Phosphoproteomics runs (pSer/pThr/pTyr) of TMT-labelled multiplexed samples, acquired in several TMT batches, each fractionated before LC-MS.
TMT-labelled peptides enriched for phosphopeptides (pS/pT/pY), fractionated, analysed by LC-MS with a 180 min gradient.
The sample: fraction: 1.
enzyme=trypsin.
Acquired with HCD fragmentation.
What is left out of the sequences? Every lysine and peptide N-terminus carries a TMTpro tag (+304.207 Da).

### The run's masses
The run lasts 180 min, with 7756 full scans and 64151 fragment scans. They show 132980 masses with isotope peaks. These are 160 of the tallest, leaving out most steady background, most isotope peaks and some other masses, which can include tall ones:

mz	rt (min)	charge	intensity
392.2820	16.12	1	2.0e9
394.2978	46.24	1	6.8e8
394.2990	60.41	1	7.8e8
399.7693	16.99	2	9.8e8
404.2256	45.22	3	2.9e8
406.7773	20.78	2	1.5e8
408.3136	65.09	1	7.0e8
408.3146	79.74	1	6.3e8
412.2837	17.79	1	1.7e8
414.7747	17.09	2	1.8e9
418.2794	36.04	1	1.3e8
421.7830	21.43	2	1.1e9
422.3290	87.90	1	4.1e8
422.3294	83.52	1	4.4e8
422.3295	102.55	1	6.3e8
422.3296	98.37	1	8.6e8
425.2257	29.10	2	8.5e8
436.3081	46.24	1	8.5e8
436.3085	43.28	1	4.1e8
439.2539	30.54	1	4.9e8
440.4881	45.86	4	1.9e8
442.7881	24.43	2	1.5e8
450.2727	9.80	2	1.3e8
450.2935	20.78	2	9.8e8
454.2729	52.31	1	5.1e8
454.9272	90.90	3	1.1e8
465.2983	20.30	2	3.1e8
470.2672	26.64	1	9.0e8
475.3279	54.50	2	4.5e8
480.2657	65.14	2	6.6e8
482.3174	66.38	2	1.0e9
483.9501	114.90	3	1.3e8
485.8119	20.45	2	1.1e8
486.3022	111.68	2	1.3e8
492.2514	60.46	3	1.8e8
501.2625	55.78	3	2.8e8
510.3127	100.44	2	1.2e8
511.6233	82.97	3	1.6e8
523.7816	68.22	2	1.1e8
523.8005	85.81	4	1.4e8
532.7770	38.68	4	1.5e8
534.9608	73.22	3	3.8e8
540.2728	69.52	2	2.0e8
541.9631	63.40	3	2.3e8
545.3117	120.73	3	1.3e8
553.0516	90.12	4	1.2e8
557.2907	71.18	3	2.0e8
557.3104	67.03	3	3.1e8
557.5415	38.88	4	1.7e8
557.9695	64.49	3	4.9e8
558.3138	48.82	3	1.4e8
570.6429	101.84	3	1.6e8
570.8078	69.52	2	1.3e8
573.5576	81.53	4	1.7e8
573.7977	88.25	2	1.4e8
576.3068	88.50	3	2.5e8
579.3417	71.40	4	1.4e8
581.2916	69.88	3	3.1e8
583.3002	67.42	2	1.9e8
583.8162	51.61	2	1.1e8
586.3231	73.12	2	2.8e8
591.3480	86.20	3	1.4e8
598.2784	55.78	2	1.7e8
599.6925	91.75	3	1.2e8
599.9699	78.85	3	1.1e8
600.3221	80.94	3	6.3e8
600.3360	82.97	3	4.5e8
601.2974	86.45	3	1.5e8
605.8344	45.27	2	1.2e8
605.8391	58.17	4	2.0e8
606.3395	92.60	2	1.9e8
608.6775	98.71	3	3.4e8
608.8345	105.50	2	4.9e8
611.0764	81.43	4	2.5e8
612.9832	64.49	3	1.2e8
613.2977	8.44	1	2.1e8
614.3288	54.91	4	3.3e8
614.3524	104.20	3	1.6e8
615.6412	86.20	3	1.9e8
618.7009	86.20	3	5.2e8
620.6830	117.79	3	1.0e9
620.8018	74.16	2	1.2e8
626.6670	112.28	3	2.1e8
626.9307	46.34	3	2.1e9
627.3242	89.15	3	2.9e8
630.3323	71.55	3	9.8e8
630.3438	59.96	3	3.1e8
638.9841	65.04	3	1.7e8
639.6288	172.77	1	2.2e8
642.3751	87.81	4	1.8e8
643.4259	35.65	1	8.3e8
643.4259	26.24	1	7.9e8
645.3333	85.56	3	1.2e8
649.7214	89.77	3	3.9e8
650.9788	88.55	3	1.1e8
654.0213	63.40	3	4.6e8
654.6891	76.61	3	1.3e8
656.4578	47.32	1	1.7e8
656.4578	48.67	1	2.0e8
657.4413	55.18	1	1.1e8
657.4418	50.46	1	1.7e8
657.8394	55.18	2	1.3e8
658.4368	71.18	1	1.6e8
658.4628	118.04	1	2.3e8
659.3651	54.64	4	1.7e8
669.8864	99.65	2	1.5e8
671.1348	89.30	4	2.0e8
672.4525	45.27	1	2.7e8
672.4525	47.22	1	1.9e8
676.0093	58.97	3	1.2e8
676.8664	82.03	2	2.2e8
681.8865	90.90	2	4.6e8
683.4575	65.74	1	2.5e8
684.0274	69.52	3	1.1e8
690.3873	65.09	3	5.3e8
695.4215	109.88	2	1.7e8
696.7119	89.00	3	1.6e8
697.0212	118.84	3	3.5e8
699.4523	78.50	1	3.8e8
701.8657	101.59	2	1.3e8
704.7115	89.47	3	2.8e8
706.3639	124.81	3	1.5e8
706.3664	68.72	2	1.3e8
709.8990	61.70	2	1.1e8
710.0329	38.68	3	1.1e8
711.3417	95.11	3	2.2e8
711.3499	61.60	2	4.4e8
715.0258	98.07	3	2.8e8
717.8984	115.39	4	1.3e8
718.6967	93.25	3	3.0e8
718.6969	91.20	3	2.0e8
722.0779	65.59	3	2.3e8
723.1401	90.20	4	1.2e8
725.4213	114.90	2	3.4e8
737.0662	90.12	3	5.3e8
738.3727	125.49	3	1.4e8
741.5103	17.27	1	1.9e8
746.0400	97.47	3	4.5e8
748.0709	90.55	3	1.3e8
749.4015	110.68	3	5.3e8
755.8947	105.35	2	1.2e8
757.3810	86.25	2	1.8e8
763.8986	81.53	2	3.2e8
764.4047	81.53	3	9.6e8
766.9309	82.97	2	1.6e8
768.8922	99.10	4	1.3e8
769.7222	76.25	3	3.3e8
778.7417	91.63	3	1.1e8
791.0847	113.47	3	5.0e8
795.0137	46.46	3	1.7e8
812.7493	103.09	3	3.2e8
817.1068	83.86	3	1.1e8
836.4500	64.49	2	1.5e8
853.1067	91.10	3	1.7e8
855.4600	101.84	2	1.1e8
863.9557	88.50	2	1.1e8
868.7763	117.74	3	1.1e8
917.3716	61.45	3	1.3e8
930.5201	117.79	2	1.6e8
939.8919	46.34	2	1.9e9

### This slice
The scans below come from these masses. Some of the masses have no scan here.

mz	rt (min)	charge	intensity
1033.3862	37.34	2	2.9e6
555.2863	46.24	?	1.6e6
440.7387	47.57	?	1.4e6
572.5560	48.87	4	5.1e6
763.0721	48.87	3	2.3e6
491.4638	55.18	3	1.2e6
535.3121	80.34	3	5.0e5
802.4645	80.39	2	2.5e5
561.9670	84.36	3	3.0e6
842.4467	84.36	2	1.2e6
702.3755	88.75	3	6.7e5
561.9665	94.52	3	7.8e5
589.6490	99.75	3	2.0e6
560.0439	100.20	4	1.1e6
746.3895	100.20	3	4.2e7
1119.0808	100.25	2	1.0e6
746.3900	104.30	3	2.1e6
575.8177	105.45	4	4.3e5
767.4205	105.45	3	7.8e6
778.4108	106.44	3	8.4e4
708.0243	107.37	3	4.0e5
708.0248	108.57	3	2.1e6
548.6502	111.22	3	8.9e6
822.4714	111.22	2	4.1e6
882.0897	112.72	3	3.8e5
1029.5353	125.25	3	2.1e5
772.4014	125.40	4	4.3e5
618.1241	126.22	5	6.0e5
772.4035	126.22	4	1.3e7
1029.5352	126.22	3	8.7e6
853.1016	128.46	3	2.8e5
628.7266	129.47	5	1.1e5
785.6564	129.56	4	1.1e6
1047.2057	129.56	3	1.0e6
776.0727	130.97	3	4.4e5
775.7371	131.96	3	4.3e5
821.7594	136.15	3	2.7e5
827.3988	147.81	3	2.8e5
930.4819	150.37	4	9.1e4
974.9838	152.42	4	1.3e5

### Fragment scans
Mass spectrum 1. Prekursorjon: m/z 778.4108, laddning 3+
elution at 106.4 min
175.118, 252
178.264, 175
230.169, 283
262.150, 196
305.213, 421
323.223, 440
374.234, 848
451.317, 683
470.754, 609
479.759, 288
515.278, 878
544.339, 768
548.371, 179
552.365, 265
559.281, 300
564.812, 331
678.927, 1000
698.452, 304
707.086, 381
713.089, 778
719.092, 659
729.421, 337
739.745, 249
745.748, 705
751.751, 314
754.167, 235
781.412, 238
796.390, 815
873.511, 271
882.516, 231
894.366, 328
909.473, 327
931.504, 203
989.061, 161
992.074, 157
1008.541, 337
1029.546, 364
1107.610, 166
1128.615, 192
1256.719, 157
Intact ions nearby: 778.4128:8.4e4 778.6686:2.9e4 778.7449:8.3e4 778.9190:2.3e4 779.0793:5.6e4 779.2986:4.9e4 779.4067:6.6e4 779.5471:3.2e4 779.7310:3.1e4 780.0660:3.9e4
Assignment: PAAPTSEAVVVLPAS[+79.9663]PAESR
How sure: 90%
Fragment assignments: 175.118: y1 | 262.150: y2 | 305.213: cleaved tag | 544.339: b3 | 559.281: y5 | 745.748: p-H3PO4+++ | 796.390: y15++ | 894.366: y8 | 909.473: y9-H3PO4 | 1008.541: y10-H3PO4 | 1029.546: b8 | 1107.610: y11-H3PO4 | 1128.615: b9

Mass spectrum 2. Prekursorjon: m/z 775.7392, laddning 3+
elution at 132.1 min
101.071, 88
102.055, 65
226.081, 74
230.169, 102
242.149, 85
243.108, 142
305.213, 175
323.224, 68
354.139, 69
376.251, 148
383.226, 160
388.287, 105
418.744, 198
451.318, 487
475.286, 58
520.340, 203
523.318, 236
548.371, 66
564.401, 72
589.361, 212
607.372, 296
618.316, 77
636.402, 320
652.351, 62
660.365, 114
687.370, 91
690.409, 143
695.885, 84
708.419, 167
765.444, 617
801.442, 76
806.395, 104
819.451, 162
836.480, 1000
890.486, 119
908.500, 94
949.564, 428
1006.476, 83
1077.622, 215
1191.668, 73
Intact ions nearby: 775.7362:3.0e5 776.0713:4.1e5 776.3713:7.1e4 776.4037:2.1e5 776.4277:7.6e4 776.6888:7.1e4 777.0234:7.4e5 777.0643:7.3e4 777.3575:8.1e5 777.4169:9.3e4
Assignment: AFLEALQNQAETSS[+79.9663]K
How sure: 99%
Fragment assignments: 101.071: Imm-Q | 102.055: Imm-E | 242.149: LQ internal | 243.108: QN internal | 305.213: cleaved tag | 376.251: b1 | 451.318: y1 | 520.340: y2-H3PO4 | 523.318: b2 | 607.372: y3-H3PO4 | 618.316: y2 | 636.402: b3 | 708.419: y4-H3PO4 | 765.444: b4 | 806.395: y4 | 836.480: b5 | 908.500: y6-H3PO4 | 949.564: b6 | 1006.476: y6 | 1077.622: b7 | 1191.668: b8

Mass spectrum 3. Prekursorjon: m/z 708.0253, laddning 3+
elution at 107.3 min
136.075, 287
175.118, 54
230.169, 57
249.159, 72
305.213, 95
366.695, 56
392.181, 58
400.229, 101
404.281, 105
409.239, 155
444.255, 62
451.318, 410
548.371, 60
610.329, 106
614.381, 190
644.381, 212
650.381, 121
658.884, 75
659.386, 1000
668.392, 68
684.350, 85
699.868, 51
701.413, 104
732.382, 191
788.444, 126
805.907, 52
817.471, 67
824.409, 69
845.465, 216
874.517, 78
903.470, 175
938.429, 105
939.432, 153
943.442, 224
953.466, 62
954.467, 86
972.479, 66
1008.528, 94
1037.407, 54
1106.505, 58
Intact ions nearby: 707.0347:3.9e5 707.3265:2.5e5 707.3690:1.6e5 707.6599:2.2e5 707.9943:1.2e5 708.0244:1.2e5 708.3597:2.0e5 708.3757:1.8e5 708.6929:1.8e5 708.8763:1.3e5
Assignment: SVDS[+79.9663]GIYLDSSYK
How sure: 70%
Other candidates: S[+79.9663]VDSGIYLDSSYK, probability 25%
Same sequence; the site is what is uncertain.
Fragment assignments (top candidate): 136.075: Imm-Y | 305.213: cleaved tag | 392.181: YLD internal | 451.318: y1 | 614.381: y2 | 701.413: y3 | 732.382: b5-H3PO4 | 788.444: y4 | 845.465: b6-H3PO4 | 903.470: y5 | 943.442: b6 | 1008.528: b7-H3PO4 | 1106.505: b7

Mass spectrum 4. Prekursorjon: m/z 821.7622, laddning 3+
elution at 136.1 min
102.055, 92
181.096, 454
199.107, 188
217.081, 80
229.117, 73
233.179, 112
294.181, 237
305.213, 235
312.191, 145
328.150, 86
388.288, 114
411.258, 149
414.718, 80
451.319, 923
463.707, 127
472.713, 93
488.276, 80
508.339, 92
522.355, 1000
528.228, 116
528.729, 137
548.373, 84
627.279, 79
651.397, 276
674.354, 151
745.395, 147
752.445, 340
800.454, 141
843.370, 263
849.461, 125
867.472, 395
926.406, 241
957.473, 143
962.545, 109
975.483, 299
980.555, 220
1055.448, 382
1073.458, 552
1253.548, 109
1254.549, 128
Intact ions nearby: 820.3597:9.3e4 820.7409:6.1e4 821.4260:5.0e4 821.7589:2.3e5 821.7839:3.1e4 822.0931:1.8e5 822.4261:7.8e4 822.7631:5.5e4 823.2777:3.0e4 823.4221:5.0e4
Assignment: NS[+79.9663]WATEPTLVLDTEAK
How sure: 95%
Fragment assignments: 102.055: Imm-E | 181.096: PT-H2O internal | 199.107: PT internal | 217.081: DT internal | 229.117: LD internal | 294.181: PTL-H2O internal | 305.213: cleaved tag | 312.191: PTL internal | 328.150: TEP internal | 411.258: PTLV internal | 451.319: y1 | 488.276: b2-H3PO4 | 522.355: y2 | 651.397: y3 | 674.354: b3-H3PO4 | 745.395: b4-H3PO4 | 752.445: y4 | 843.370: b4 | 849.461: y5-H2O | 867.472: y5 | 926.406: b5-H2O | 962.545: y6-H2O | 975.483: b6-H3PO4 | 980.555: y6 | 1055.448: b6-H2O | 1073.458: b6 | 1253.548: b8-H2O | 1254.549: b8-H2O isotope

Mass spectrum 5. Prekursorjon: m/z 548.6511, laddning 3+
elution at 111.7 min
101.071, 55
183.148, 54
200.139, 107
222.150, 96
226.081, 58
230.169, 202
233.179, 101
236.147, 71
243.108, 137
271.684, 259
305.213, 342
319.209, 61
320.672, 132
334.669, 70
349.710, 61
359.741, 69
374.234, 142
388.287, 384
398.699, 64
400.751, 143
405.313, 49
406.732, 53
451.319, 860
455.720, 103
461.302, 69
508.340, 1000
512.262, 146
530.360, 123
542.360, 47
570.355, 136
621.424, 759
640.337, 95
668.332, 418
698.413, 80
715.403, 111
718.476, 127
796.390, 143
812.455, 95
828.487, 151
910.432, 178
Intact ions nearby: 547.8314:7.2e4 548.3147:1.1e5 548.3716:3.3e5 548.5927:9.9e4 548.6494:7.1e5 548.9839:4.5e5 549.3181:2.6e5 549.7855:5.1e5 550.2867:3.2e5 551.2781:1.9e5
Assignment: S[+79.9663]PVQNILGK
How sure: 99%
Fragment assignments: 101.071: Imm-Q | 243.108: QN internal | 305.213: cleaved tag | 451.319: y1 | 508.340: y2 | 570.355: b3-H3PO4 | 621.424: y3 | 640.337: a3 | 668.332: b3 | 698.413: b4-H3PO4 | 796.390: b4 | 812.455: b5-H3PO4 | 910.432: b5

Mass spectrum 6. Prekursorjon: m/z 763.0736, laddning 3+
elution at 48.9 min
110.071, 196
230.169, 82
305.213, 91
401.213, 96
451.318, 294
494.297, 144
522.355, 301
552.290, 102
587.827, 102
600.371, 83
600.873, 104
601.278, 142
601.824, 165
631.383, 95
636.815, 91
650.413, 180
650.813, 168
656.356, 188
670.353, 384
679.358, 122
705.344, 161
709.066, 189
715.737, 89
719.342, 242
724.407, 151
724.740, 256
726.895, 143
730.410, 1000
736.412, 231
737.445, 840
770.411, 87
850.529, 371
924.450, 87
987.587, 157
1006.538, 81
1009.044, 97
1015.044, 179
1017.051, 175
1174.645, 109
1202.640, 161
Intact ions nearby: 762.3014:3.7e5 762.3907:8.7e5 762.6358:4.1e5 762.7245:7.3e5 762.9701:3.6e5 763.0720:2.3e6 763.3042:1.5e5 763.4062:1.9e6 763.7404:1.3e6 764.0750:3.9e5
Assignment: RTS[+79.9663]TQENVHLSQAK
How sure: 55%
Other candidates: RT[+79.9663]STQENVHLSQAK, probability 25%; RTST[+79.9663]QENVHLSQAK, probability 15%
Same sequence; the site is what is uncertain.
Fragment assignments (top candidate): 110.071: Imm-H | 305.213: cleaved tag | 451.318: y1 | 494.297: y6++ | 522.355: y2 | 552.290: b7-H3PO4++ | 601.278: b7++ | 601.824: b8-H3PO4++ | 631.383: b3-H3PO4 | 650.413: y3 | 650.813: b8++ | 670.353: b9-H3PO4++ | 719.342: b9++ | 726.895: b10-H3PO4++ | 730.410: p-H3PO4+++ | 737.445: y4 | 770.411: b11-H3PO4++ | 850.529: y5 | 987.587: y6 | 1202.640: b8-H3PO4

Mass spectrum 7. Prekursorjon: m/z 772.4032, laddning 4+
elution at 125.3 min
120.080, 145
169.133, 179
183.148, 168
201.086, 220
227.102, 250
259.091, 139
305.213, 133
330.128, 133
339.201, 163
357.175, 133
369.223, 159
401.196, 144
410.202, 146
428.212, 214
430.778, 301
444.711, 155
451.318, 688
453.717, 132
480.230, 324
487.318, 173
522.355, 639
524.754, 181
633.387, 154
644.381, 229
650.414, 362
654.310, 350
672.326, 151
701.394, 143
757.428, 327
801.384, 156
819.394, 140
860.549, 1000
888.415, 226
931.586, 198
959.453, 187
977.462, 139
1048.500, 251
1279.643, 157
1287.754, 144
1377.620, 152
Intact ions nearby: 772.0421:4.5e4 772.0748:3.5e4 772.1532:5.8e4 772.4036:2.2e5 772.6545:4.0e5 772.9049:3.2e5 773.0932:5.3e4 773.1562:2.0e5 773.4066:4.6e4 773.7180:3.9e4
Assignment: T[+79.9663]VSFSAAEEAPVPEPSTAAPLQAK
How sure: 95%
Fragment assignments: 120.080: Imm-F | 201.086: AE internal | 227.102: PE internal | 259.091: EE internal | 305.213: cleaved tag | 330.128: AEE internal | 339.201: PLQ internal | 357.175: PSTA internal | 428.212: PSTAA internal | 430.778: y5++ | 451.318: y1 | 487.318: b2-H3PO4 | 522.355: y2 | 633.387: y3-NH3 | 644.381: y10++ | 650.414: y3 | 654.310: b3-H2O | 672.326: b3 | 757.428: y12++ | 801.384: b4-H2O | 819.394: b4 | 860.549: y5 | 888.415: b5-H2O | 931.586: y6 | 959.453: b6-H2O | 977.462: b6 | 1048.500: b7 | 1279.643: b10-H3PO4 | 1287.754: y10 | 1377.620: b10

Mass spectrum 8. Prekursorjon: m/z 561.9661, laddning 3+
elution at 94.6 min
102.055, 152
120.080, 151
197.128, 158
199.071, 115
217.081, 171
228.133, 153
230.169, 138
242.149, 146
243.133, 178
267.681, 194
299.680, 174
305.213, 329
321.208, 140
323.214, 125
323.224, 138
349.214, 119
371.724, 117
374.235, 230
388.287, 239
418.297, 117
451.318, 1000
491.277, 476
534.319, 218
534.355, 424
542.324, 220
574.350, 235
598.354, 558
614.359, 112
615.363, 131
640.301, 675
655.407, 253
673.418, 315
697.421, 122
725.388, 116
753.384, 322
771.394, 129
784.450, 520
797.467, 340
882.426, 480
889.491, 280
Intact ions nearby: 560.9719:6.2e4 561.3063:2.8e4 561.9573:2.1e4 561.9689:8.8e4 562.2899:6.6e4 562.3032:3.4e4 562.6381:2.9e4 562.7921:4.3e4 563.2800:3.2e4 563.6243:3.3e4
Assignment: IS[+79.9663]SVSEVM[+15.9949]K
How sure: 80%
Other candidates: ISS[+79.9663]VSEVM[+15.9949]K, probability 15%
Same sequence; the site is what is uncertain.
Fragment assignments (top candidate): 102.055: Imm-E | 267.681: y2-CH4SO++ | 299.680: y2++ | 305.213: cleaved tag | 349.214: y3++ | 418.297: b1 | 451.318: y1 | 534.355: y2-CH4SO | 574.350: b3-H3PO4 | 598.354: y2 | 673.418: b4-H3PO4 | 697.421: y3 | 753.384: b4-H2O | 771.394: b4 | 889.491: b6-H3PO4

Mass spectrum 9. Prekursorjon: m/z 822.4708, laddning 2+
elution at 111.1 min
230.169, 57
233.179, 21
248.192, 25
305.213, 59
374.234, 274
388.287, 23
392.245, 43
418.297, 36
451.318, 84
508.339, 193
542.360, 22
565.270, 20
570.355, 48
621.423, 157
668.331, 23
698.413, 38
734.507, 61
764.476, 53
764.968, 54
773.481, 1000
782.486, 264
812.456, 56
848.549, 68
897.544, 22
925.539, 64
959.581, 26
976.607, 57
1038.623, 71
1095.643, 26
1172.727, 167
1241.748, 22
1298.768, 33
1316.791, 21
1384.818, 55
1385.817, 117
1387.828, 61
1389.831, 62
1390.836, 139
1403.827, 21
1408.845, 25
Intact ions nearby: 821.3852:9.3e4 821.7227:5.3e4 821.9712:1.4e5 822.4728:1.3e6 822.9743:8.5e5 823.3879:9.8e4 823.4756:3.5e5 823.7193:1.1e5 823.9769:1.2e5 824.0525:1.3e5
Same neutral mass as scan 5, in a different charge state. Recurring here: scan 5's b3, y1, y2 and y3.
Assignment: S[+79.9663]PVQNILGK
How sure: 99%
Fragment assignments: 305.213: cleaved tag | 451.318: y1 | 508.339: y2 | 570.355: b3-H3PO4 | 621.423: y3 | 668.331: b3 | 698.413: b4-H3PO4 | 734.507: y4 | 773.481: p-H3PO4++ | 812.456: b5-H3PO4 | 848.549: y5 | 925.539: b6-H3PO4 | 959.581: y6-NH3 | 976.607: y6 | 1038.623: b7-H3PO4 | 1095.643: b8-H3PO4 | 1172.727: y8

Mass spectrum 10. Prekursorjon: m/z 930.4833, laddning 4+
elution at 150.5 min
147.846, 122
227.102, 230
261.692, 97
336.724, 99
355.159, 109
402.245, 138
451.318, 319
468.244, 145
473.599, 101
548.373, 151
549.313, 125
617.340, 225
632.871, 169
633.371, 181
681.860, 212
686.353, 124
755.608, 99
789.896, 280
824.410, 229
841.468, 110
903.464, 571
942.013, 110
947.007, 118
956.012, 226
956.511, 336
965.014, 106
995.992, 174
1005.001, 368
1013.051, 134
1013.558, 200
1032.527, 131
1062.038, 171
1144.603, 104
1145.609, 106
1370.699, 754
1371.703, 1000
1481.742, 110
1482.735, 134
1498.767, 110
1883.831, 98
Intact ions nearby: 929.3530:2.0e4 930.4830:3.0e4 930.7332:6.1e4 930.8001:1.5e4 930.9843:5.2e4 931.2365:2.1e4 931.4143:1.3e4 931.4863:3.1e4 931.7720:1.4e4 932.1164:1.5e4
Assignment: S[+79.9663]ESIKESESLTELVQPEIQPQEFLNR
How sure: 45%
Other candidates: SES[+79.9663]IKESESLTELVQPEIQPQEFLNR, probability 40%
Same sequence; the site is what is uncertain.
Fragment assignments (top candidate): 227.102: PE internal | 355.159: QPE internal | 402.245: y3 | 468.244: QPEI internal | 549.313: y4 | 617.340: b5++ | 632.871: b6-H3PO4++ | 633.371: b6-H3PO4++ isotope | 681.860: b6++ | 789.896: b8++ | 824.410: b9-H2O++ | 903.464: y7 | 956.012: b12-H3PO4++ | 956.511: b12-H3PO4++ isotope | 995.992: b12-H2O++ | 1005.001: b12++ | 1144.603: y9 | 1145.609: y9 isotope | 1370.699: y11 | 1371.703: y11 isotope | 1481.742: y12-NH3 | 1482.735: y12-NH3 isotope | 1498.767: y12

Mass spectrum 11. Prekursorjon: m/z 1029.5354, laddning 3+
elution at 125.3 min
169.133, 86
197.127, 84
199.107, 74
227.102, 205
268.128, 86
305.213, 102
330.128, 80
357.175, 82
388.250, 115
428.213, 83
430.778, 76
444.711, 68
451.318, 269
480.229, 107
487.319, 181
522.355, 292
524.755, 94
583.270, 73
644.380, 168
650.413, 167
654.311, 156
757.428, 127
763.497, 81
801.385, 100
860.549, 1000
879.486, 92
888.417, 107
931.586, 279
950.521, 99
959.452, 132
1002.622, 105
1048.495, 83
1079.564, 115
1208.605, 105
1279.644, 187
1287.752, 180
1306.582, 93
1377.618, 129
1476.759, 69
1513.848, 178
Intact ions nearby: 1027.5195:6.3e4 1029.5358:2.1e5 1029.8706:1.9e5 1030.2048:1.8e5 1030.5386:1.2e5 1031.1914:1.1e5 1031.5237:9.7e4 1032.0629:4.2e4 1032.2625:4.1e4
The same neutral mass as scan 7, in a different charge state and at about the same time. Shared peaks include scan 7's y2, y3, y5, y5++, y6, y10, y10++ and y12++.
Assignment: T[+79.9663]VSFSAAEEAPVPEPSTAAPLQAK
How sure: 98%
Fragment assignments: 169.133: PV-CO internal | 197.127: PV internal | 199.107: PE-CO internal | 227.102: PE internal | 305.213: cleaved tag | 330.128: AEE internal | 357.175: PSTA internal | 428.213: PSTAA internal | 430.778: y5++ | 451.318: y1 | 487.319: b2-H3PO4 | 522.355: y2 | 583.270: PEPSTA internal | 644.380: y10++ | 650.413: y3 | 654.311: b3-H2O | 757.428: y12++ | 763.497: y4 | 801.385: b4-H2O | 860.549: y5 | 879.486: b6-H3PO4 | 888.417: b5-H2O | 931.586: y6 | 950.521: b7-H3PO4 | 959.452: b6-H2O | 1002.622: y7 | 1048.495: b7 | 1079.564: b8-H3PO4 | 1208.605: b9-H3PO4 | 1279.644: b10-H3PO4 | 1287.752: y10 | 1306.582: b9 | 1377.618: b10 | 1513.848: y12

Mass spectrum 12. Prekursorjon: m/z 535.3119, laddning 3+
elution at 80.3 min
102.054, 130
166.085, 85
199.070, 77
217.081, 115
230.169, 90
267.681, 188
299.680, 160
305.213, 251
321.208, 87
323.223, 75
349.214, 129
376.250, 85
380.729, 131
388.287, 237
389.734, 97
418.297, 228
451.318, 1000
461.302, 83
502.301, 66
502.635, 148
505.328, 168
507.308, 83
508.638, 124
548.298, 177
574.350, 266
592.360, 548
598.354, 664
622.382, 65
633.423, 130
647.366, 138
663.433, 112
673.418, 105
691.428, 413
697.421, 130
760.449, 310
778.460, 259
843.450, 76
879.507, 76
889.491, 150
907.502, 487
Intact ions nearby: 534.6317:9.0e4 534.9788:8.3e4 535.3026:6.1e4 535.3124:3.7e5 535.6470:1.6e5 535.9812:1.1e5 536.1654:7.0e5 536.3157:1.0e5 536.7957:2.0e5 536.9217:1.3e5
Assignment: ISSVSEVM[+15.9949]K
How sure: 99%
Fragment assignments: 102.054: Imm-E | 199.070: SE-H2O internal | 217.081: SE internal | 267.681: y2-CH4SO++ | 299.680: y2++ | 305.213: cleaved tag | 349.214: y3++ | 418.297: b1 | 451.318: y1 | 505.328: b2 | 574.350: b3-H2O | 592.360: b3 | 598.354: y2 | 633.423: y3-CH4SO | 663.433: a4 | 673.418: b4-H2O | 691.428: b4 | 697.421: y3 | 760.449: b5-H2O | 778.460: b5 | 879.507: a6 | 889.491: b6-H2O | 907.502: b6

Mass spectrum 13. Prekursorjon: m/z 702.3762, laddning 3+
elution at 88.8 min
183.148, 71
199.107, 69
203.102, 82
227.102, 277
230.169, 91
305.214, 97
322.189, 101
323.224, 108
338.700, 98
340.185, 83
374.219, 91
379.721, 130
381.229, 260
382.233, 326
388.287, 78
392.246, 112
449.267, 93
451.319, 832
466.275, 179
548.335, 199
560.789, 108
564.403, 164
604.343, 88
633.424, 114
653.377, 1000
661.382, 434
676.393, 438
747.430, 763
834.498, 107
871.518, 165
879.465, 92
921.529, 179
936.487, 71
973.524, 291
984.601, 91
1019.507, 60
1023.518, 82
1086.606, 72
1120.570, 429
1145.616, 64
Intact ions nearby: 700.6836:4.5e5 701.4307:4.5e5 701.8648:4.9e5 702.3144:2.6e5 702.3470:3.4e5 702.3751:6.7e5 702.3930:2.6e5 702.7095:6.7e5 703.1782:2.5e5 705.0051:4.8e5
Assignment: GSVQAPEISSNS[+79.9663]IK
How sure: 85%
Other candidates: GSVQAPEISS[+79.9663]NSIK, probability 10%
Same sequence; the site is what is uncertain.
Fragment assignments (top candidate): 199.107: PE-CO internal | 227.102: PE internal | 305.214: cleaved tag | 340.185: PEI internal | 449.267: b2 | 451.319: y1 | 548.335: b3 | 564.403: y2 | 633.424: y3-H3PO4 | 676.393: b4 | 747.430: b5 | 834.498: y5-H3PO4 | 921.529: y6-H3PO4 | 973.524: b7 | 1019.507: y6 | 1086.606: b8

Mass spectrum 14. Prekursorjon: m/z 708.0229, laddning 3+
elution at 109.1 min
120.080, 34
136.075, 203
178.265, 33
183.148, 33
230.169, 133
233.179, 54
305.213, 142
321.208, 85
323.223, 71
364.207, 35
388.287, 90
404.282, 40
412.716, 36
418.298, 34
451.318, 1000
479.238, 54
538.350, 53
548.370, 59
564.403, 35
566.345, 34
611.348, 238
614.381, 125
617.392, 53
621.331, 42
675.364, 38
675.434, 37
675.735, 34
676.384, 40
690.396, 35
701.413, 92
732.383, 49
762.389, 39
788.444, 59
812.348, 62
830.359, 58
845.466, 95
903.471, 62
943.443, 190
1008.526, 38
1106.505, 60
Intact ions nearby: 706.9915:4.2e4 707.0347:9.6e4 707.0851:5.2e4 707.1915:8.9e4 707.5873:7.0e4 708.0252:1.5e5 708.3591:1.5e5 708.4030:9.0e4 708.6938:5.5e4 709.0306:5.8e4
Assignment: SVDS[+79.9663]GIYLDSSYK
How sure: 45%
Other candidates: S[+79.9663]VDSGIYLDSSYK, probability 35%
Same sequence; the site is what is uncertain.
Fragment assignments (top candidate): 136.075: Imm-Y | 305.213: cleaved tag | 451.318: y1 | 614.381: y2 | 675.364: y9++ | 701.413: y3 | 732.383: b5-H3PO4 | 788.444: y4 | 812.348: b5-H2O | 830.359: b5 | 845.466: b6-H3PO4 | 903.471: y5 | 943.443: b6 | 1008.526: b7-H3PO4 | 1106.505: b7

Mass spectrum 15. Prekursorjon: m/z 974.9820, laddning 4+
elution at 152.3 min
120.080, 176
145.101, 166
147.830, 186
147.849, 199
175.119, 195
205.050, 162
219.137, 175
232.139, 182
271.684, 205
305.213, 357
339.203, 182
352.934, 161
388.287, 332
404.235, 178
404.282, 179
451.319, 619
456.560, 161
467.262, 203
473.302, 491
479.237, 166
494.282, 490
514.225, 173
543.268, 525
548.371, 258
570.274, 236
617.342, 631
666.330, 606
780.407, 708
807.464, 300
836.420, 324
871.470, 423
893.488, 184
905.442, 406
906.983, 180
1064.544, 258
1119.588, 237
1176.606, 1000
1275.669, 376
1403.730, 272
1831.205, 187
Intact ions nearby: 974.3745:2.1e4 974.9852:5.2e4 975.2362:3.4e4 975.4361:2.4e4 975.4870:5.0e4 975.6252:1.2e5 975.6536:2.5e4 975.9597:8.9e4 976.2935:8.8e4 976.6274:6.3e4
Assignment: VS[+79.9663]PPAS[+79.9663]PTLDVELGAGEAPLQGAVGPELPLGGSHGR
How sure: 90%
Fragment assignments: 175.119: y1 | 232.139: y2 | 305.213: cleaved tag | 339.203: PLQ internal | 404.282: b1 | 467.262: PLQGA internal | 473.302: b2-H3PO4 | 570.274: y6 | 666.330: y7-NH3 | 780.407: y8 | 836.420: b5 | 871.470: y18++ | 893.488: y9 | 905.442: b6-H3PO4 | 906.983: y19++ | 1119.588: y11 | 1176.606: y12 | 1275.669: y13 | 1403.730: y15

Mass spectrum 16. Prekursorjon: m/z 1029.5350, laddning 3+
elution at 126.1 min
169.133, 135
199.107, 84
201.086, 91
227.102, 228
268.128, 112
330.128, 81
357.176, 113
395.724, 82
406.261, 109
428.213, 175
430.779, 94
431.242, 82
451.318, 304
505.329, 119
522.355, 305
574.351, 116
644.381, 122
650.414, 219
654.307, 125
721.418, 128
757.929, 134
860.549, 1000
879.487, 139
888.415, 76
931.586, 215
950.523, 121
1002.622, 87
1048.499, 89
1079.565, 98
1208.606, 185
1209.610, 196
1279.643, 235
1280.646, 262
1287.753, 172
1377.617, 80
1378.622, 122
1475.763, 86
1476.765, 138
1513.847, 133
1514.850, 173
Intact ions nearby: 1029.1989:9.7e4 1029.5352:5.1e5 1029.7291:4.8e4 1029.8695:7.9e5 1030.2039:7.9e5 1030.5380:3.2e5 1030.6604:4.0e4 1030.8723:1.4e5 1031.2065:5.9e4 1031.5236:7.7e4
Same neutral mass as scan 7, in a different charge state. A modification may sit on another residue here, which would move the fragments between the two sites. The peaks in common include scan 7's y1, y2, y3, y5, y5++, y6, y10 and y10++.
Assignment: TVS[+79.9663]FSAAEEAPVPEPSTAAPLQAK
How sure: 95%
Fragment assignments: 199.107: PE-CO internal | 201.086: AE internal | 227.102: PE internal | 330.128: AEE internal | 357.176: PSTA internal | 406.261: b1 | 428.213: PSTAA internal | 430.779: y5++ | 451.318: y1 | 505.329: b2 | 522.355: y2 | 574.351: b3-H3PO4 | 644.381: y10++ | 650.414: y3 | 721.418: b4-H3PO4 | 860.549: y5 | 879.487: b6-H3PO4 | 888.415: b5-H2O | 931.586: y6 | 950.523: b7-H3PO4 | 1002.622: y7 | 1048.499: b7 | 1079.565: b8-H3PO4 | 1208.606: b9-H3PO4 | 1209.610: b9-H3PO4 isotope | 1279.643: b10-H3PO4 | 1280.646: b10-H3PO4 isotope | 1287.753: y10 | 1377.617: b10 | 1378.622: b10 isotope | 1475.763: b12-H3PO4 | 1476.765: b12-H3PO4 isotope | 1513.847: y12 | 1514.850: y12 isotope

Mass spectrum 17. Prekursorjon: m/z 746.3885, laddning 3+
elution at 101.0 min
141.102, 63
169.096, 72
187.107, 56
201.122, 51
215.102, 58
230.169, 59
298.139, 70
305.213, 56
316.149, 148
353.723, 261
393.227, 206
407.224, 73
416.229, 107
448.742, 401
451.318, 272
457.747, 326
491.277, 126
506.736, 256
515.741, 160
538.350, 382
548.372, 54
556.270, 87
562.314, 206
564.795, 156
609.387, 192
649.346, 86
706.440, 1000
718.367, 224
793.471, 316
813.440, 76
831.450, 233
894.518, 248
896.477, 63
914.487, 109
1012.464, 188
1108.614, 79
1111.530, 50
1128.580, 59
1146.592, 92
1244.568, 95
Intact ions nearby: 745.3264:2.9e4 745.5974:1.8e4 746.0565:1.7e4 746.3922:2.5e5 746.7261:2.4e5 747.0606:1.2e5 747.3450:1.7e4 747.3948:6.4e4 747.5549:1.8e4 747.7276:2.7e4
Assignment: ADASS[+79.9663]LTVDVTSPASK
How sure: 95%
Fragment assignments: 141.102: PA-CO internal | 169.096: PA internal | 187.107: VD-CO internal | 201.122: TV internal | 215.102: VD internal | 298.139: TVD-H2O internal | 305.213: cleaved tag | 316.149: TVD internal | 353.723: y4++ | 451.318: y1 | 491.277: b2 | 538.350: y2 | 562.314: b3 | 609.387: y3 | 649.346: b4 | 706.440: y4 | 718.367: b5-H3PO4 | 793.471: y5 | 831.450: b6-H3PO4 | 894.518: y6 | 1012.464: b7-H2O | 1108.614: y8 | 1111.530: b8-H2O | 1146.592: b9-H3PO4 | 1244.568: b9

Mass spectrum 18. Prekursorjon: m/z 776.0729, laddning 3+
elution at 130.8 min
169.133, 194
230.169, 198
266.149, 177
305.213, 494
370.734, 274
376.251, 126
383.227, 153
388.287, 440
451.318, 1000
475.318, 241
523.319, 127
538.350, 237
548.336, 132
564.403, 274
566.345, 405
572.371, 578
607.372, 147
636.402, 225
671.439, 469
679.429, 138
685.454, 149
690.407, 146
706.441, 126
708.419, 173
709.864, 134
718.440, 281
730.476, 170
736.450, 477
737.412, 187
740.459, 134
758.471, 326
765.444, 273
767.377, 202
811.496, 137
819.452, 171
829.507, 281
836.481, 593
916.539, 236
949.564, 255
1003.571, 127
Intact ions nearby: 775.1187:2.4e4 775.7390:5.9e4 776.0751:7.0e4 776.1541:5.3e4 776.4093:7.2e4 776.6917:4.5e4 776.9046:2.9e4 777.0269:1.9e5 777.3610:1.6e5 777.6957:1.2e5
Assignment: AFLEALQNQAETS[+79.9663]SK via the M+1 peak
How sure: 85%
Other candidates: AFLEALQNQAET[+79.9663]SSK via the M+1 peak, probability 5%
Same sequence; the site is what is uncertain.
Fragment assignments (top candidate): 305.213: cleaved tag | 376.251: b1 | 451.318: y1 | 523.319: b2 | 538.350: y2 | 607.372: y3-H3PO4 | 636.402: b3 | 708.419: y4-H3PO4 | 765.444: b4 | 836.481: b5 | 949.564: b6

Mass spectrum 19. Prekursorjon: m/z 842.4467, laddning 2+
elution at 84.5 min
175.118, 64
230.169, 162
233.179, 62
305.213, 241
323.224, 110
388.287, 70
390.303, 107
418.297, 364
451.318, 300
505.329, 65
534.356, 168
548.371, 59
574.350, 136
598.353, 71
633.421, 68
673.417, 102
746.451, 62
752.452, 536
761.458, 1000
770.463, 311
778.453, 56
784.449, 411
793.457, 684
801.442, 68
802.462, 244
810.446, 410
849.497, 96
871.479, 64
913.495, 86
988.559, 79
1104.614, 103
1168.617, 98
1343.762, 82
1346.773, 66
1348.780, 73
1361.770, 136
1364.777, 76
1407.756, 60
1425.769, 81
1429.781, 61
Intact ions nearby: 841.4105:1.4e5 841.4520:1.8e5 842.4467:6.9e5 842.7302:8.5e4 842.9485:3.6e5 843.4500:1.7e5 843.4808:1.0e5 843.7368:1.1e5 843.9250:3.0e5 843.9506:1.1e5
Compared with scan 12, this peptide measures about 79.96 Da heavier. Shared peaks include that scan's b1, b2, y1 and y2.
Assignment: ISS[+79.9663]VSEVM[+15.9949]K
How sure: 90%
Other candidates: ISS[+79.9663]VESVM[+15.9949]K, probability 10%
The order of two neighbouring residues is in doubt.
Fragment assignments (top candidate): 305.213: cleaved tag | 390.303: a1 | 418.297: b1 | 451.318: y1 | 505.329: b2 | 534.356: y2-CH4SO | 574.350: b3-H3PO4 | 598.353: y2 | 633.421: y3-CH4SO | 673.417: b4-H3PO4 | 793.457: p-H3PO4++ | 810.446: p-CH4SO++ | 849.497: y5-CH4SO | 913.495: y5 | 988.559: b7-H3PO4 | 1168.617: y8-H3PO4

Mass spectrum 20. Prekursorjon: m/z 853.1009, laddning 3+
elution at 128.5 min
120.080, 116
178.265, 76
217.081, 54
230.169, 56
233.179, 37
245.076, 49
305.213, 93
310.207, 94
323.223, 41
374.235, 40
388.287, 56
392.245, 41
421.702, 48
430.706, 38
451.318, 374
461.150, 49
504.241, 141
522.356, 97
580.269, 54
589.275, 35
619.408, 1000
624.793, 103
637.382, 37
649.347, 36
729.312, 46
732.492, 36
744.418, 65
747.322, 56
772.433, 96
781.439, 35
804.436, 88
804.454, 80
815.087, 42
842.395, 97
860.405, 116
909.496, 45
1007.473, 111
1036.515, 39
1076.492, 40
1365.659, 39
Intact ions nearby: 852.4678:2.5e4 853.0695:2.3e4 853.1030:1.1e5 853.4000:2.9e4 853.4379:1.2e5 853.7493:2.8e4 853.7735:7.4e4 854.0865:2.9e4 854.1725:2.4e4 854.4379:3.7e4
Assignment: SS[+79.9663]STLFSTAVDTDEIPAK
How sure: 55%
Other candidates: SSS[+79.9663]TLFSTAVDTDEIPAK, probability 30%; S[+79.9663]SSTLFSTAVDTDEIPAK, probability 10%
Same sequence; the site is what is uncertain.
Fragment assignments (top candidate): 120.080: Imm-F | 217.081: DT internal | 245.076: DE internal | 305.213: cleaved tag | 310.207: y3++ | 392.245: b1 | 451.318: y1 | 461.150: DTDE internal | 522.356: y2 | 619.408: y3 | 649.347: b4-H3PO4 | 729.312: b4-H2O | 732.492: y4 | 747.322: b4 | 842.395: b5-H2O | 860.405: b5 | 909.496: b6-H3PO4 | 1007.473: b6 | 1076.492: b7-H2O | 1365.659: b10

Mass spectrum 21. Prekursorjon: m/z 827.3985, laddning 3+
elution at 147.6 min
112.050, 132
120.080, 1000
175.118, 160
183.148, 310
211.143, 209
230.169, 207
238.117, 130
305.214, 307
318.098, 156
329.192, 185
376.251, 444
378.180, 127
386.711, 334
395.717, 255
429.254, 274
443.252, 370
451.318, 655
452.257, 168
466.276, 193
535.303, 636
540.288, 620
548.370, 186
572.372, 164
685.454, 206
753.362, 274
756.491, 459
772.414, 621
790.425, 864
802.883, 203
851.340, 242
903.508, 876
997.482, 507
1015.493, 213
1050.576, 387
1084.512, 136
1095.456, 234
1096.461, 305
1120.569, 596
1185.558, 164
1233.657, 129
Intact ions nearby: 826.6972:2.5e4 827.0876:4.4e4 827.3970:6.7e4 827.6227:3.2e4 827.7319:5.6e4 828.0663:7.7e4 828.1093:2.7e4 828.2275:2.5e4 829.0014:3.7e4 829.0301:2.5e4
Assignment: TEPGTLFFTSPFGSS[+79.9663]PNGPR
How sure: 90%
Other candidates: TEPGTLFFTSPFGS[+79.9663]SPNGPR, probability 10%
Same sequence; the site is what is uncertain.
Fragment assignments (top candidate): 120.080: Imm-F | 175.118: y1 | 305.214: cleaved tag | 329.192: y3 | 535.303: b2 | 540.288: y5 | 753.362: y8-H3PO4 | 772.414: b5-H2O | 790.425: b5 | 851.340: y8 | 903.508: b6 | 997.482: y10-H3PO4 | 1050.576: b7 | 1084.512: y11-H3PO4 | 1095.456: y10 | 1096.461: y10 isotope | 1185.558: y12-H3PO4

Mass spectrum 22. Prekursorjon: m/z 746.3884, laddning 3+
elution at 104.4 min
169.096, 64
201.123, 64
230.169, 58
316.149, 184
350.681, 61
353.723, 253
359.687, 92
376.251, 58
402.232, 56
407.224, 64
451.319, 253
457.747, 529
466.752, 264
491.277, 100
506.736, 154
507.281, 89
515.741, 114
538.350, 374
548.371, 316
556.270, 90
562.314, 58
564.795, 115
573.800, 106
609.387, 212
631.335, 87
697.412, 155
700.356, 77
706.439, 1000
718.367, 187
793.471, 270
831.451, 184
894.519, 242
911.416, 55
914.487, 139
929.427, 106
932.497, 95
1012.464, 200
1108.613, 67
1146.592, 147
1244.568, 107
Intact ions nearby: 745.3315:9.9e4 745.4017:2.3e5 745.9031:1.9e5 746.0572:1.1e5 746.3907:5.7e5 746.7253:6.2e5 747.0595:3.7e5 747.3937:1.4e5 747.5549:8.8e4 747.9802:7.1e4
The same precursor as scan 17, but 3 min later. A modification may sit on another residue here, which would move the fragments between the two sites. Shared peaks include scan 17's y1, y2, y3, y4, y4++, y5, y6 and y8.
Assignment: ADAS[+79.9663]SLTVDVTSPASK
How sure: 90%
Other candidates: ADASS[+79.9663]LTVDVTSPASK, probability 5%
Same sequence; the site is what is uncertain.
Fragment assignments (top candidate): 169.096: PA internal | 201.123: SL internal | 316.149: TVD internal | 353.723: y4++ | 376.251: b1 | 451.319: y1 | 491.277: b2 | 538.350: y2 | 562.314: b3 | 609.387: y3 | 631.335: b4-H3PO4 | 706.439: y4 | 718.367: b5-H3PO4 | 793.471: y5 | 831.451: b6-H3PO4 | 894.519: y6 | 911.416: b6-H2O | 929.427: b6 | 932.497: b7-H3PO4 | 1012.464: b7-H2O | 1108.613: y8 | 1146.592: b9-H3PO4 | 1244.568: b9

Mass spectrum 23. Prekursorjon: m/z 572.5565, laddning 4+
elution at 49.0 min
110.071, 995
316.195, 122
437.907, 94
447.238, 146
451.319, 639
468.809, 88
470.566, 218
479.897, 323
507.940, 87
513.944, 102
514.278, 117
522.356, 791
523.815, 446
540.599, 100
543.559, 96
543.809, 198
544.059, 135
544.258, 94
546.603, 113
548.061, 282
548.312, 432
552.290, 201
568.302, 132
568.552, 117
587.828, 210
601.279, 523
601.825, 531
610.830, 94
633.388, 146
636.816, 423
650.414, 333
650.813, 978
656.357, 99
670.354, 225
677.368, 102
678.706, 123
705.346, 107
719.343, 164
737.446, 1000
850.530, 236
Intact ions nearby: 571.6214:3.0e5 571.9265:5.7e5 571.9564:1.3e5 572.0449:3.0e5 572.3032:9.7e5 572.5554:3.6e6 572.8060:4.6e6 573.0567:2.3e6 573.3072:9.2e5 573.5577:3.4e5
Assignment: RTS[+79.9663]TQENVHLSQAK
How sure: 75%
Other candidates: RT[+79.9663]STQENVHLSQAK, probability 20%
Same sequence; the site is what is uncertain.
Fragment assignments (top candidate): 110.071: Imm-H | 316.195: b3-H3PO4++ | 451.319: y1 | 479.897: b9+++ | 522.356: y2 | 544.258: b6++ | 546.603: b11+++ | 548.061: p-H3PO4++++ | 548.312: p-H3PO4++++ isotope | 552.290: b7-H3PO4++ | 568.302: p-NH3++++ | 568.552: p-NH3++++ isotope | 601.279: b7++ | 601.825: b8-H3PO4++ | 633.388: y3-NH3 | 650.414: y3 | 650.813: b8++ | 670.354: b9-H3PO4++ | 719.343: b9++ | 737.446: y4 | 850.530: y5

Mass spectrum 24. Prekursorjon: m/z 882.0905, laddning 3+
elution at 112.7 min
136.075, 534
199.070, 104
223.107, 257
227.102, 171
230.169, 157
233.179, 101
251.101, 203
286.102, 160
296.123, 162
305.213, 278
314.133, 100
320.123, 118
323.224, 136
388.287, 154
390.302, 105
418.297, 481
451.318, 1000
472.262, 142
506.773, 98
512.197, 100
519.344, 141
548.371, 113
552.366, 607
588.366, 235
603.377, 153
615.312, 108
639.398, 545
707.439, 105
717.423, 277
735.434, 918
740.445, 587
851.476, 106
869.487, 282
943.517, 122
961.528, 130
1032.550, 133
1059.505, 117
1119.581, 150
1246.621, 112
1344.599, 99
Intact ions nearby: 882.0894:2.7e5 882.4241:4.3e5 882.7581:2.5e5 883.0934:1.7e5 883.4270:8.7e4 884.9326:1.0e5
Assignment: ITS[+79.9663]FPESESYSYETSTK
How sure: 98%
Fragment assignments: 136.075: Imm-Y | 223.107: SY-CO internal | 227.102: PE internal | 251.101: SY internal | 296.123: PES-H2O internal | 305.213: cleaved tag | 314.133: PES internal | 390.302: a1 | 418.297: b1 | 451.318: y1 | 519.344: b2 | 552.366: y2 | 588.366: b3-H3PO4 | 639.398: y3 | 735.434: b4-H3PO4 | 740.445: y4 | 851.476: y5-H2O | 869.487: y5 | 961.528: b6-H3PO4 | 1032.550: y6 | 1059.505: b6 | 1119.581: y7 | 1344.599: b9-H2O

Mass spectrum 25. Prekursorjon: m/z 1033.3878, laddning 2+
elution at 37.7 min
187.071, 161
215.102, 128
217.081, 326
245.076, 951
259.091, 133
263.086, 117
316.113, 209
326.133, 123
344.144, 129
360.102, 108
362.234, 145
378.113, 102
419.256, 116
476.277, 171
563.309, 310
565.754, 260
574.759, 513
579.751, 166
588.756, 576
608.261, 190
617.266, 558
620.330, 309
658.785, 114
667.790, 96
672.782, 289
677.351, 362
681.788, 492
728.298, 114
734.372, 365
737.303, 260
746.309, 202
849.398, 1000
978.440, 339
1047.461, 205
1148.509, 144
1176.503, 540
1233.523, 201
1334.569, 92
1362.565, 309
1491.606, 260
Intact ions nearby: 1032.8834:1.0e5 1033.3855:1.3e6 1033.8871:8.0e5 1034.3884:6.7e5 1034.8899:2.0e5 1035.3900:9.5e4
Assignment: GGGSGGGDES[+79.9663]EGEEVDED
How sure: 99%
Fragment assignments: 187.071: EG internal | 215.102: VD internal | 245.076: y2-H2O | 259.091: EE internal | 263.086: y2 | 316.113: EGE internal | 326.133: EVD-H2O internal | 344.144: EVD internal | 360.102: y3-H2O | 362.234: b1 | 378.113: y3 | 419.256: b2 | 476.277: b3 | 563.309: b4 | 620.330: b5 | 677.351: b6 | 734.372: b7 | 849.398: b8 | 978.440: b9 | 1047.461: b10-H3PO4 | 1176.503: b11-H3PO4 | 1233.523: b12-H3PO4 | 1362.565: b13-H3PO4 | 1491.606: b14-H3PO4

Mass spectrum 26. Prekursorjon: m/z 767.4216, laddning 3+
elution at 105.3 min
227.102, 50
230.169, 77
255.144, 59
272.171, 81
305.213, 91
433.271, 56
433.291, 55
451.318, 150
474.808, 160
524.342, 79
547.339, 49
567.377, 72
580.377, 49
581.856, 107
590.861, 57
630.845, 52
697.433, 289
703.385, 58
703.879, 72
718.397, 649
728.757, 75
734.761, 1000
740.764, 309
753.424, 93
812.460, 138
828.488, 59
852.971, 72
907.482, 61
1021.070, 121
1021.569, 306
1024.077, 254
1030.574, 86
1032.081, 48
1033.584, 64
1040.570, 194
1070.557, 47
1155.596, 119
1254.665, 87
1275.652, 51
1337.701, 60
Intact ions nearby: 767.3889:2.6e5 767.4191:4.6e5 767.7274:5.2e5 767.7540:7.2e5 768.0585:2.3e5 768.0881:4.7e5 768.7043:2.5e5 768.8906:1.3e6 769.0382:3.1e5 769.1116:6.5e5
Assignment: QKT[+79.9663]VDIDDAQILPR
How sure: 99%
Fragment assignments: 255.144: y2-NH3 | 272.171: y2 | 305.213: cleaved tag | 433.271: b1 | 433.291: b2++ | 474.808: b3-H3PO4++ | 524.342: b4-H3PO4++ | 581.856: b5-H3PO4++ | 630.845: b5++ | 697.433: y6 | 734.761: p-H3PO4+++ | 753.424: b8-H3PO4++ | 812.460: y7 | 852.971: b10-H3PO4++ | 1040.570: y9 | 1155.596: y10 | 1254.665: y11 | 1337.701: y12-H3PO4

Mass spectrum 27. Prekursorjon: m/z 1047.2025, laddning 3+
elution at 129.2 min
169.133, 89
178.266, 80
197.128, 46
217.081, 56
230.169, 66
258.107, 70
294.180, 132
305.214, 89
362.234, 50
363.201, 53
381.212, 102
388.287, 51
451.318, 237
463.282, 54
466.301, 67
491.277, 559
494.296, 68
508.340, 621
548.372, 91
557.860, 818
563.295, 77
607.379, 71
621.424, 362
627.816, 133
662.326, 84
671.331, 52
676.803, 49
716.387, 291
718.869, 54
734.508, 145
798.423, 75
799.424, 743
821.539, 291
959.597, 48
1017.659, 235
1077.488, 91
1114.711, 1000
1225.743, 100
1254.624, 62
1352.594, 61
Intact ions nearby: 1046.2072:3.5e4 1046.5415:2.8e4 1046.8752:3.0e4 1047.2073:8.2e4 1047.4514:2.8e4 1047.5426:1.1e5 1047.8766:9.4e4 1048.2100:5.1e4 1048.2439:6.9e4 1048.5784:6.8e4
Assignment: GEPQT[+79.9663]PTQESLESEQPPVSLLGK
How sure: 98%
Fragment assignments: 169.133: PV-CO internal | 197.128: PV internal | 217.081: ES internal | 258.107: QE internal | 294.180: PPV internal | 305.214: cleaved tag | 362.234: b1 | 381.212: PPVS internal | 451.318: y1 | 463.282: a2 | 491.277: b2 | 494.296: PPVSL internal | 508.340: y2 | 557.860: y8++ | 607.379: PPVSLL internal | 621.424: y3 | 716.387: b4 | 734.508: y4 | 799.424: b5-H3PO4 | 821.539: y5 | 1017.659: y7 | 1077.488: b7-H2O | 1114.711: y8 | 1225.743: y9-NH3 | 1254.624: b9-H3PO4 | 1352.594: b9

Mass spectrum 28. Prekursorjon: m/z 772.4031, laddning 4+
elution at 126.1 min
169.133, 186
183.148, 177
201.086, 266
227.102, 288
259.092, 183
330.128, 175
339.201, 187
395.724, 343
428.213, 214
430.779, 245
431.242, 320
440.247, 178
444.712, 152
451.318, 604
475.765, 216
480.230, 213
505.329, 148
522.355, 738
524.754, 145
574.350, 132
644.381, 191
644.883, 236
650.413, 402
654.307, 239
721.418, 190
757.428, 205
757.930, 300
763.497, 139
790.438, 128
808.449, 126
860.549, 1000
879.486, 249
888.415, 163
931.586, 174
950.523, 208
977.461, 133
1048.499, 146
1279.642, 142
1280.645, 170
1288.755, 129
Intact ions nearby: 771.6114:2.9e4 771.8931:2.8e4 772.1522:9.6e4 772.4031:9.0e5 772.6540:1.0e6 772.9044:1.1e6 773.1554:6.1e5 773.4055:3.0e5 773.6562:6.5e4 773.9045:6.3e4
The same neutral mass as scan 16, in a different charge state and at about the same time. Shared peaks include that scan's b7, y1, y2, y3, y5, y5++, y6 and y10++.
Assignment: TVS[+79.9663]FSAAEEAPVPEPSTAAPLQAK
How sure: 95%
Fragment assignments: 201.086: AE internal | 227.102: PE internal | 259.092: EE internal | 330.128: AEE internal | 339.201: PLQ internal | 428.213: PSTAA internal | 430.779: y5++ | 451.318: y1 | 505.329: b2 | 522.355: y2 | 574.350: b3-H3PO4 | 644.381: y10++ | 644.883: y10++ isotope | 650.413: y3 | 721.418: b4-H3PO4 | 757.428: y12++ | 757.930: y12++ isotope | 763.497: y4 | 808.449: b5-H3PO4 | 860.549: y5 | 879.486: b6-H3PO4 | 888.415: b5-H2O | 931.586: y6 | 950.523: b7-H3PO4 | 977.461: b6 | 1048.499: b7 | 1279.642: b10-H3PO4 | 1280.645: b10-H3PO4 isotope

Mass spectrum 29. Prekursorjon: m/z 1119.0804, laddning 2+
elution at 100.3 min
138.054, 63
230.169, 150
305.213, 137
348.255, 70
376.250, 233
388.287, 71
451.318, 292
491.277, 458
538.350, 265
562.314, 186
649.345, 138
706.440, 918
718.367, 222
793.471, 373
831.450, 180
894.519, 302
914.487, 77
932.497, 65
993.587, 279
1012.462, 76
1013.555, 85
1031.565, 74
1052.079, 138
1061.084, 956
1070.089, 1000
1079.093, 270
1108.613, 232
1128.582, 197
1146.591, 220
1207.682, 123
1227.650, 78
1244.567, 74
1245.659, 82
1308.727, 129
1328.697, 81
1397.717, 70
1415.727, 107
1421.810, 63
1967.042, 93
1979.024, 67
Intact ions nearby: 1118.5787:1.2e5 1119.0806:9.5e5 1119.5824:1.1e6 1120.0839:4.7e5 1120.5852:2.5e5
The same neutral mass as scan 17, in a different charge state. Shared peaks include scan 17's b4, b9, y1, y2, y4, y5, y6 and y8.
Assignment: ADASS[+79.9663]LTVDVTSPASK
How sure: 98%
Fragment assignments: 305.213: cleaved tag | 348.255: a1 | 376.250: b1 | 451.318: y1 | 491.277: b2 | 538.350: y2 | 562.314: b3 | 649.345: b4 | 706.440: y4 | 718.367: b5-H3PO4 | 793.471: y5 | 831.450: b6-H3PO4 | 894.519: y6 | 932.497: b7-H3PO4 | 993.587: y7 | 1012.462: b7-H2O | 1031.565: b8-H3PO4 | 1070.089: p-H3PO4++ | 1108.613: y8 | 1146.591: b9-H3PO4 | 1207.682: y9 | 1244.567: b9 | 1245.659: b10-H3PO4 | 1308.727: y10 | 1421.810: y11

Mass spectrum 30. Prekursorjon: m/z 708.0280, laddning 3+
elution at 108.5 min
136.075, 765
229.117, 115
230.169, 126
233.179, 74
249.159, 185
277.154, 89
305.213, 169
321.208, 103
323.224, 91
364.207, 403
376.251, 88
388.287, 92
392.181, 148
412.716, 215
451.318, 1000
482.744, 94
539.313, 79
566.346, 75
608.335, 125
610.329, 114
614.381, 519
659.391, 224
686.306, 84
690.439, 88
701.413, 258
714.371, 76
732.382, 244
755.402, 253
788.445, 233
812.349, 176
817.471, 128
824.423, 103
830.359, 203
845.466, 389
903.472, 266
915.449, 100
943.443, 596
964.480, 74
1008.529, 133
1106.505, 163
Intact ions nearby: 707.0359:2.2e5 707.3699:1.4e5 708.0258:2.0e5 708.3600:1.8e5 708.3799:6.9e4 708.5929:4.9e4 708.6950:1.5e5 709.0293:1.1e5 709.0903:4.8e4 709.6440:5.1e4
Assignment: S[+79.9663]VDSGIYLDSSYK
How sure: 75%
Fragment assignments: 136.075: Imm-Y | 229.117: LD internal | 249.159: IY-CO internal | 277.154: IY internal | 305.213: cleaved tag | 392.181: YLD internal | 451.318: y1 | 614.381: y2 | 686.306: b3 | 701.413: y3 | 732.382: b5-H3PO4 | 788.445: y4 | 812.349: b5-H2O | 830.359: b5 | 845.466: b6-H3PO4 | 903.472: y5 | 915.449: a6 | 943.443: b6 | 1008.529: b7-H3PO4 | 1106.505: b7

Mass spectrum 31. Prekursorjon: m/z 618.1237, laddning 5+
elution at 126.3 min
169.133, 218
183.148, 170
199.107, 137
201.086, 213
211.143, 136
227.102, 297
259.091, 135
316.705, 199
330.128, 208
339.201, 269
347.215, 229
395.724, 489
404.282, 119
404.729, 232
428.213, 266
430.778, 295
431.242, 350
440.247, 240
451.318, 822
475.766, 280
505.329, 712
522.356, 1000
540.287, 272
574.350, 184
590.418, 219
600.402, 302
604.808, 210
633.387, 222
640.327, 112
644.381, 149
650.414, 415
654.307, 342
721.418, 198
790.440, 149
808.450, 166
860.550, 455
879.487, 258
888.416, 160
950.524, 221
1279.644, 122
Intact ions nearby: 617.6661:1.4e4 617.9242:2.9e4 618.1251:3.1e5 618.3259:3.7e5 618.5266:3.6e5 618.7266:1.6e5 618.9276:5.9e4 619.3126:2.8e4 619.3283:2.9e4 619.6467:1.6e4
Same neutral mass as scan 16, at another charge and at about the same time. Recurring here: scan 16's b2, y1, y2, y3, y5, y5++ and y10++.
Assignment: TVS[+79.9663]FSAAEEAPVPEPSTAAPLQAK
How sure: 90%
Other candidates: T[+79.9663]VSFSAAEEAPVPEPSTAAPLQAK, probability 5%
Same sequence; the site is what is uncertain.
Fragment assignments (top candidate): 183.148: PL-CO internal | 199.107: PE-CO internal | 201.086: AE internal | 211.143: PL internal | 227.102: PE internal | 259.091: EE internal | 330.128: AEE internal | 339.201: PLQ internal | 428.213: PSTAA internal | 430.778: y5++ | 451.318: y1 | 505.329: b2 | 522.356: y2 | 574.350: b3-H3PO4 | 633.387: y3-NH3 | 644.381: y10++ | 650.414: y3 | 721.418: b4-H3PO4 | 808.450: b5-H3PO4 | 860.550: y5 | 879.487: b6-H3PO4 | 888.416: b5-H2O | 950.524: b7-H3PO4 | 1279.644: b10-H3PO4

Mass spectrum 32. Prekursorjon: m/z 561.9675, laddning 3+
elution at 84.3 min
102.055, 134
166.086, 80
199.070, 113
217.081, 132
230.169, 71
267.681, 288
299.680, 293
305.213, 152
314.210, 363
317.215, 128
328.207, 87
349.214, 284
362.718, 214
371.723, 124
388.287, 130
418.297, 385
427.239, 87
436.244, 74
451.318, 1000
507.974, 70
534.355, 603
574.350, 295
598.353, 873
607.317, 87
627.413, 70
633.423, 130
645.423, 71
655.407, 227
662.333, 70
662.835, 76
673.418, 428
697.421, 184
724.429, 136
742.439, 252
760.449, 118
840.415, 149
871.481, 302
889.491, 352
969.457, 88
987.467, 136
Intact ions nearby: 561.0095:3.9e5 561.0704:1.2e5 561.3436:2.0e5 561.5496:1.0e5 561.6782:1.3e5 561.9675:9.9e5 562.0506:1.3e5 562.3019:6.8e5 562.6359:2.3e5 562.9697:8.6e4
Same neutral mass as scan 19, at another charge and at about the same time. Shared peaks include scan 19's b1, y1 and y2.
Assignment: ISS[+79.9663]VSEVM[+15.9949]K
How sure: 70%
Other candidates: IS[+79.9663]SVSEVM[+15.9949]K, probability 25%
Same sequence; the site is what is uncertain.
Fragment assignments (top candidate): 102.055: Imm-E | 199.070: SE-H2O internal | 217.081: SE internal | 267.681: y2-CH4SO++ | 299.680: y2++ | 305.213: cleaved tag | 317.215: y3-CH4SO++ | 349.214: y3++ | 418.297: b1 | 451.318: y1 | 534.355: y2-CH4SO | 574.350: b3-H3PO4 | 598.353: y2 | 633.423: y3-CH4SO | 673.418: b4-H3PO4 | 697.421: y3 | 760.449: b5-H3PO4 | 840.415: b5-H2O | 889.491: b6-H3PO4 | 969.457: b6-H2O | 987.467: b6

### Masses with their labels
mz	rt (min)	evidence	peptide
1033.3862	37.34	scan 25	GGGSGGGDES[+79.9663]EGEEVDED
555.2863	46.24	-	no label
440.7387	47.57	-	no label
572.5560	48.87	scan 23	RTS[+79.9663]TQENVHLSQAK (site uncertain)
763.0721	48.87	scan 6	RTS[+79.9663]TQENVHLSQAK (site uncertain)
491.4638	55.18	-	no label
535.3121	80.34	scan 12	ISSVSEVM[+15.9949]K
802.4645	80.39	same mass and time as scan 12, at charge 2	ISSVSEVM[+15.9949]K
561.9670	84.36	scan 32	ISS[+79.9663]VSEVM[+15.9949]K (site uncertain)
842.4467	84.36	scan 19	ISS[+79.9663]VSEVM[+15.9949]K
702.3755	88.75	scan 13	GSVQAPEISSNS[+79.9663]IK (site uncertain)
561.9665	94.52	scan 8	IS[+79.9663]SVSEVM[+15.9949]K (site uncertain)
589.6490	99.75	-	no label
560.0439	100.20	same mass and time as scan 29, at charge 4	ADASS[+79.9663]LTVDVTSPASK
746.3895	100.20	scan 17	ADASS[+79.9663]LTVDVTSPASK
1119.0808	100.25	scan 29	ADASS[+79.9663]LTVDVTSPASK
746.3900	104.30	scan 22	ADAS[+79.9663]SLTVDVTSPASK (site uncertain)
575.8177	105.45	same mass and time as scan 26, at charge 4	QKT[+79.9663]VDIDDAQILPR
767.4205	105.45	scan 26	QKT[+79.9663]VDIDDAQILPR
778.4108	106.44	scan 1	PAAPTSEAVVVLPAS[+79.9663]PAESR
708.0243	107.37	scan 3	SVDS[+79.9663]GIYLDSSYK (site uncertain)
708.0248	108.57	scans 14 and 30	S[+79.9663]VDSGIYLDSSYK (uncertain)
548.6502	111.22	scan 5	S[+79.9663]PVQNILGK
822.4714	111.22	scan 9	S[+79.9663]PVQNILGK
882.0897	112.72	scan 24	ITS[+79.9663]FPESESYSYETSTK
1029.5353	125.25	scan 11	T[+79.9663]VSFSAAEEAPVPEPSTAAPLQAK
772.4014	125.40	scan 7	T[+79.9663]VSFSAAEEAPVPEPSTAAPLQAK
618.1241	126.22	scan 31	TVS[+79.9663]FSAAEEAPVPEPSTAAPLQAK (site uncertain)
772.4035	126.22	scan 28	TVS[+79.9663]FSAAEEAPVPEPSTAAPLQAK
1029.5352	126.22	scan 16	TVS[+79.9663]FSAAEEAPVPEPSTAAPLQAK
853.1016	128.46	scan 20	SS[+79.9663]STLFSTAVDTDEIPAK (site uncertain)
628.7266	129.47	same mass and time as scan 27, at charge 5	GEPQT[+79.9663]PTQESLESEQPPVSLLGK
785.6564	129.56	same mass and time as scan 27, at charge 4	GEPQT[+79.9663]PTQESLESEQPPVSLLGK
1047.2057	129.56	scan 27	GEPQT[+79.9663]PTQESLESEQPPVSLLGK
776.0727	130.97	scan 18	AFLEALQNQAETS[+79.9663]SK via the M+1 peak (site uncertain)
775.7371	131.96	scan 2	AFLEALQNQAETSS[+79.9663]K
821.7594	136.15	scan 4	NS[+79.9663]WATEPTLVLDTEAK
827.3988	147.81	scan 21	TEPGTLFFTSPFGSS[+79.9663]PNGPR (site uncertain)
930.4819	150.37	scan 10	S[+79.9663]ESIKESESLTELVQPEIQPQEFLNR (site uncertain)
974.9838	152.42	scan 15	VS[+79.9663]PPAS[+79.9663]PTLDVELGAGEAPLQGAVGPELPLGGSHGR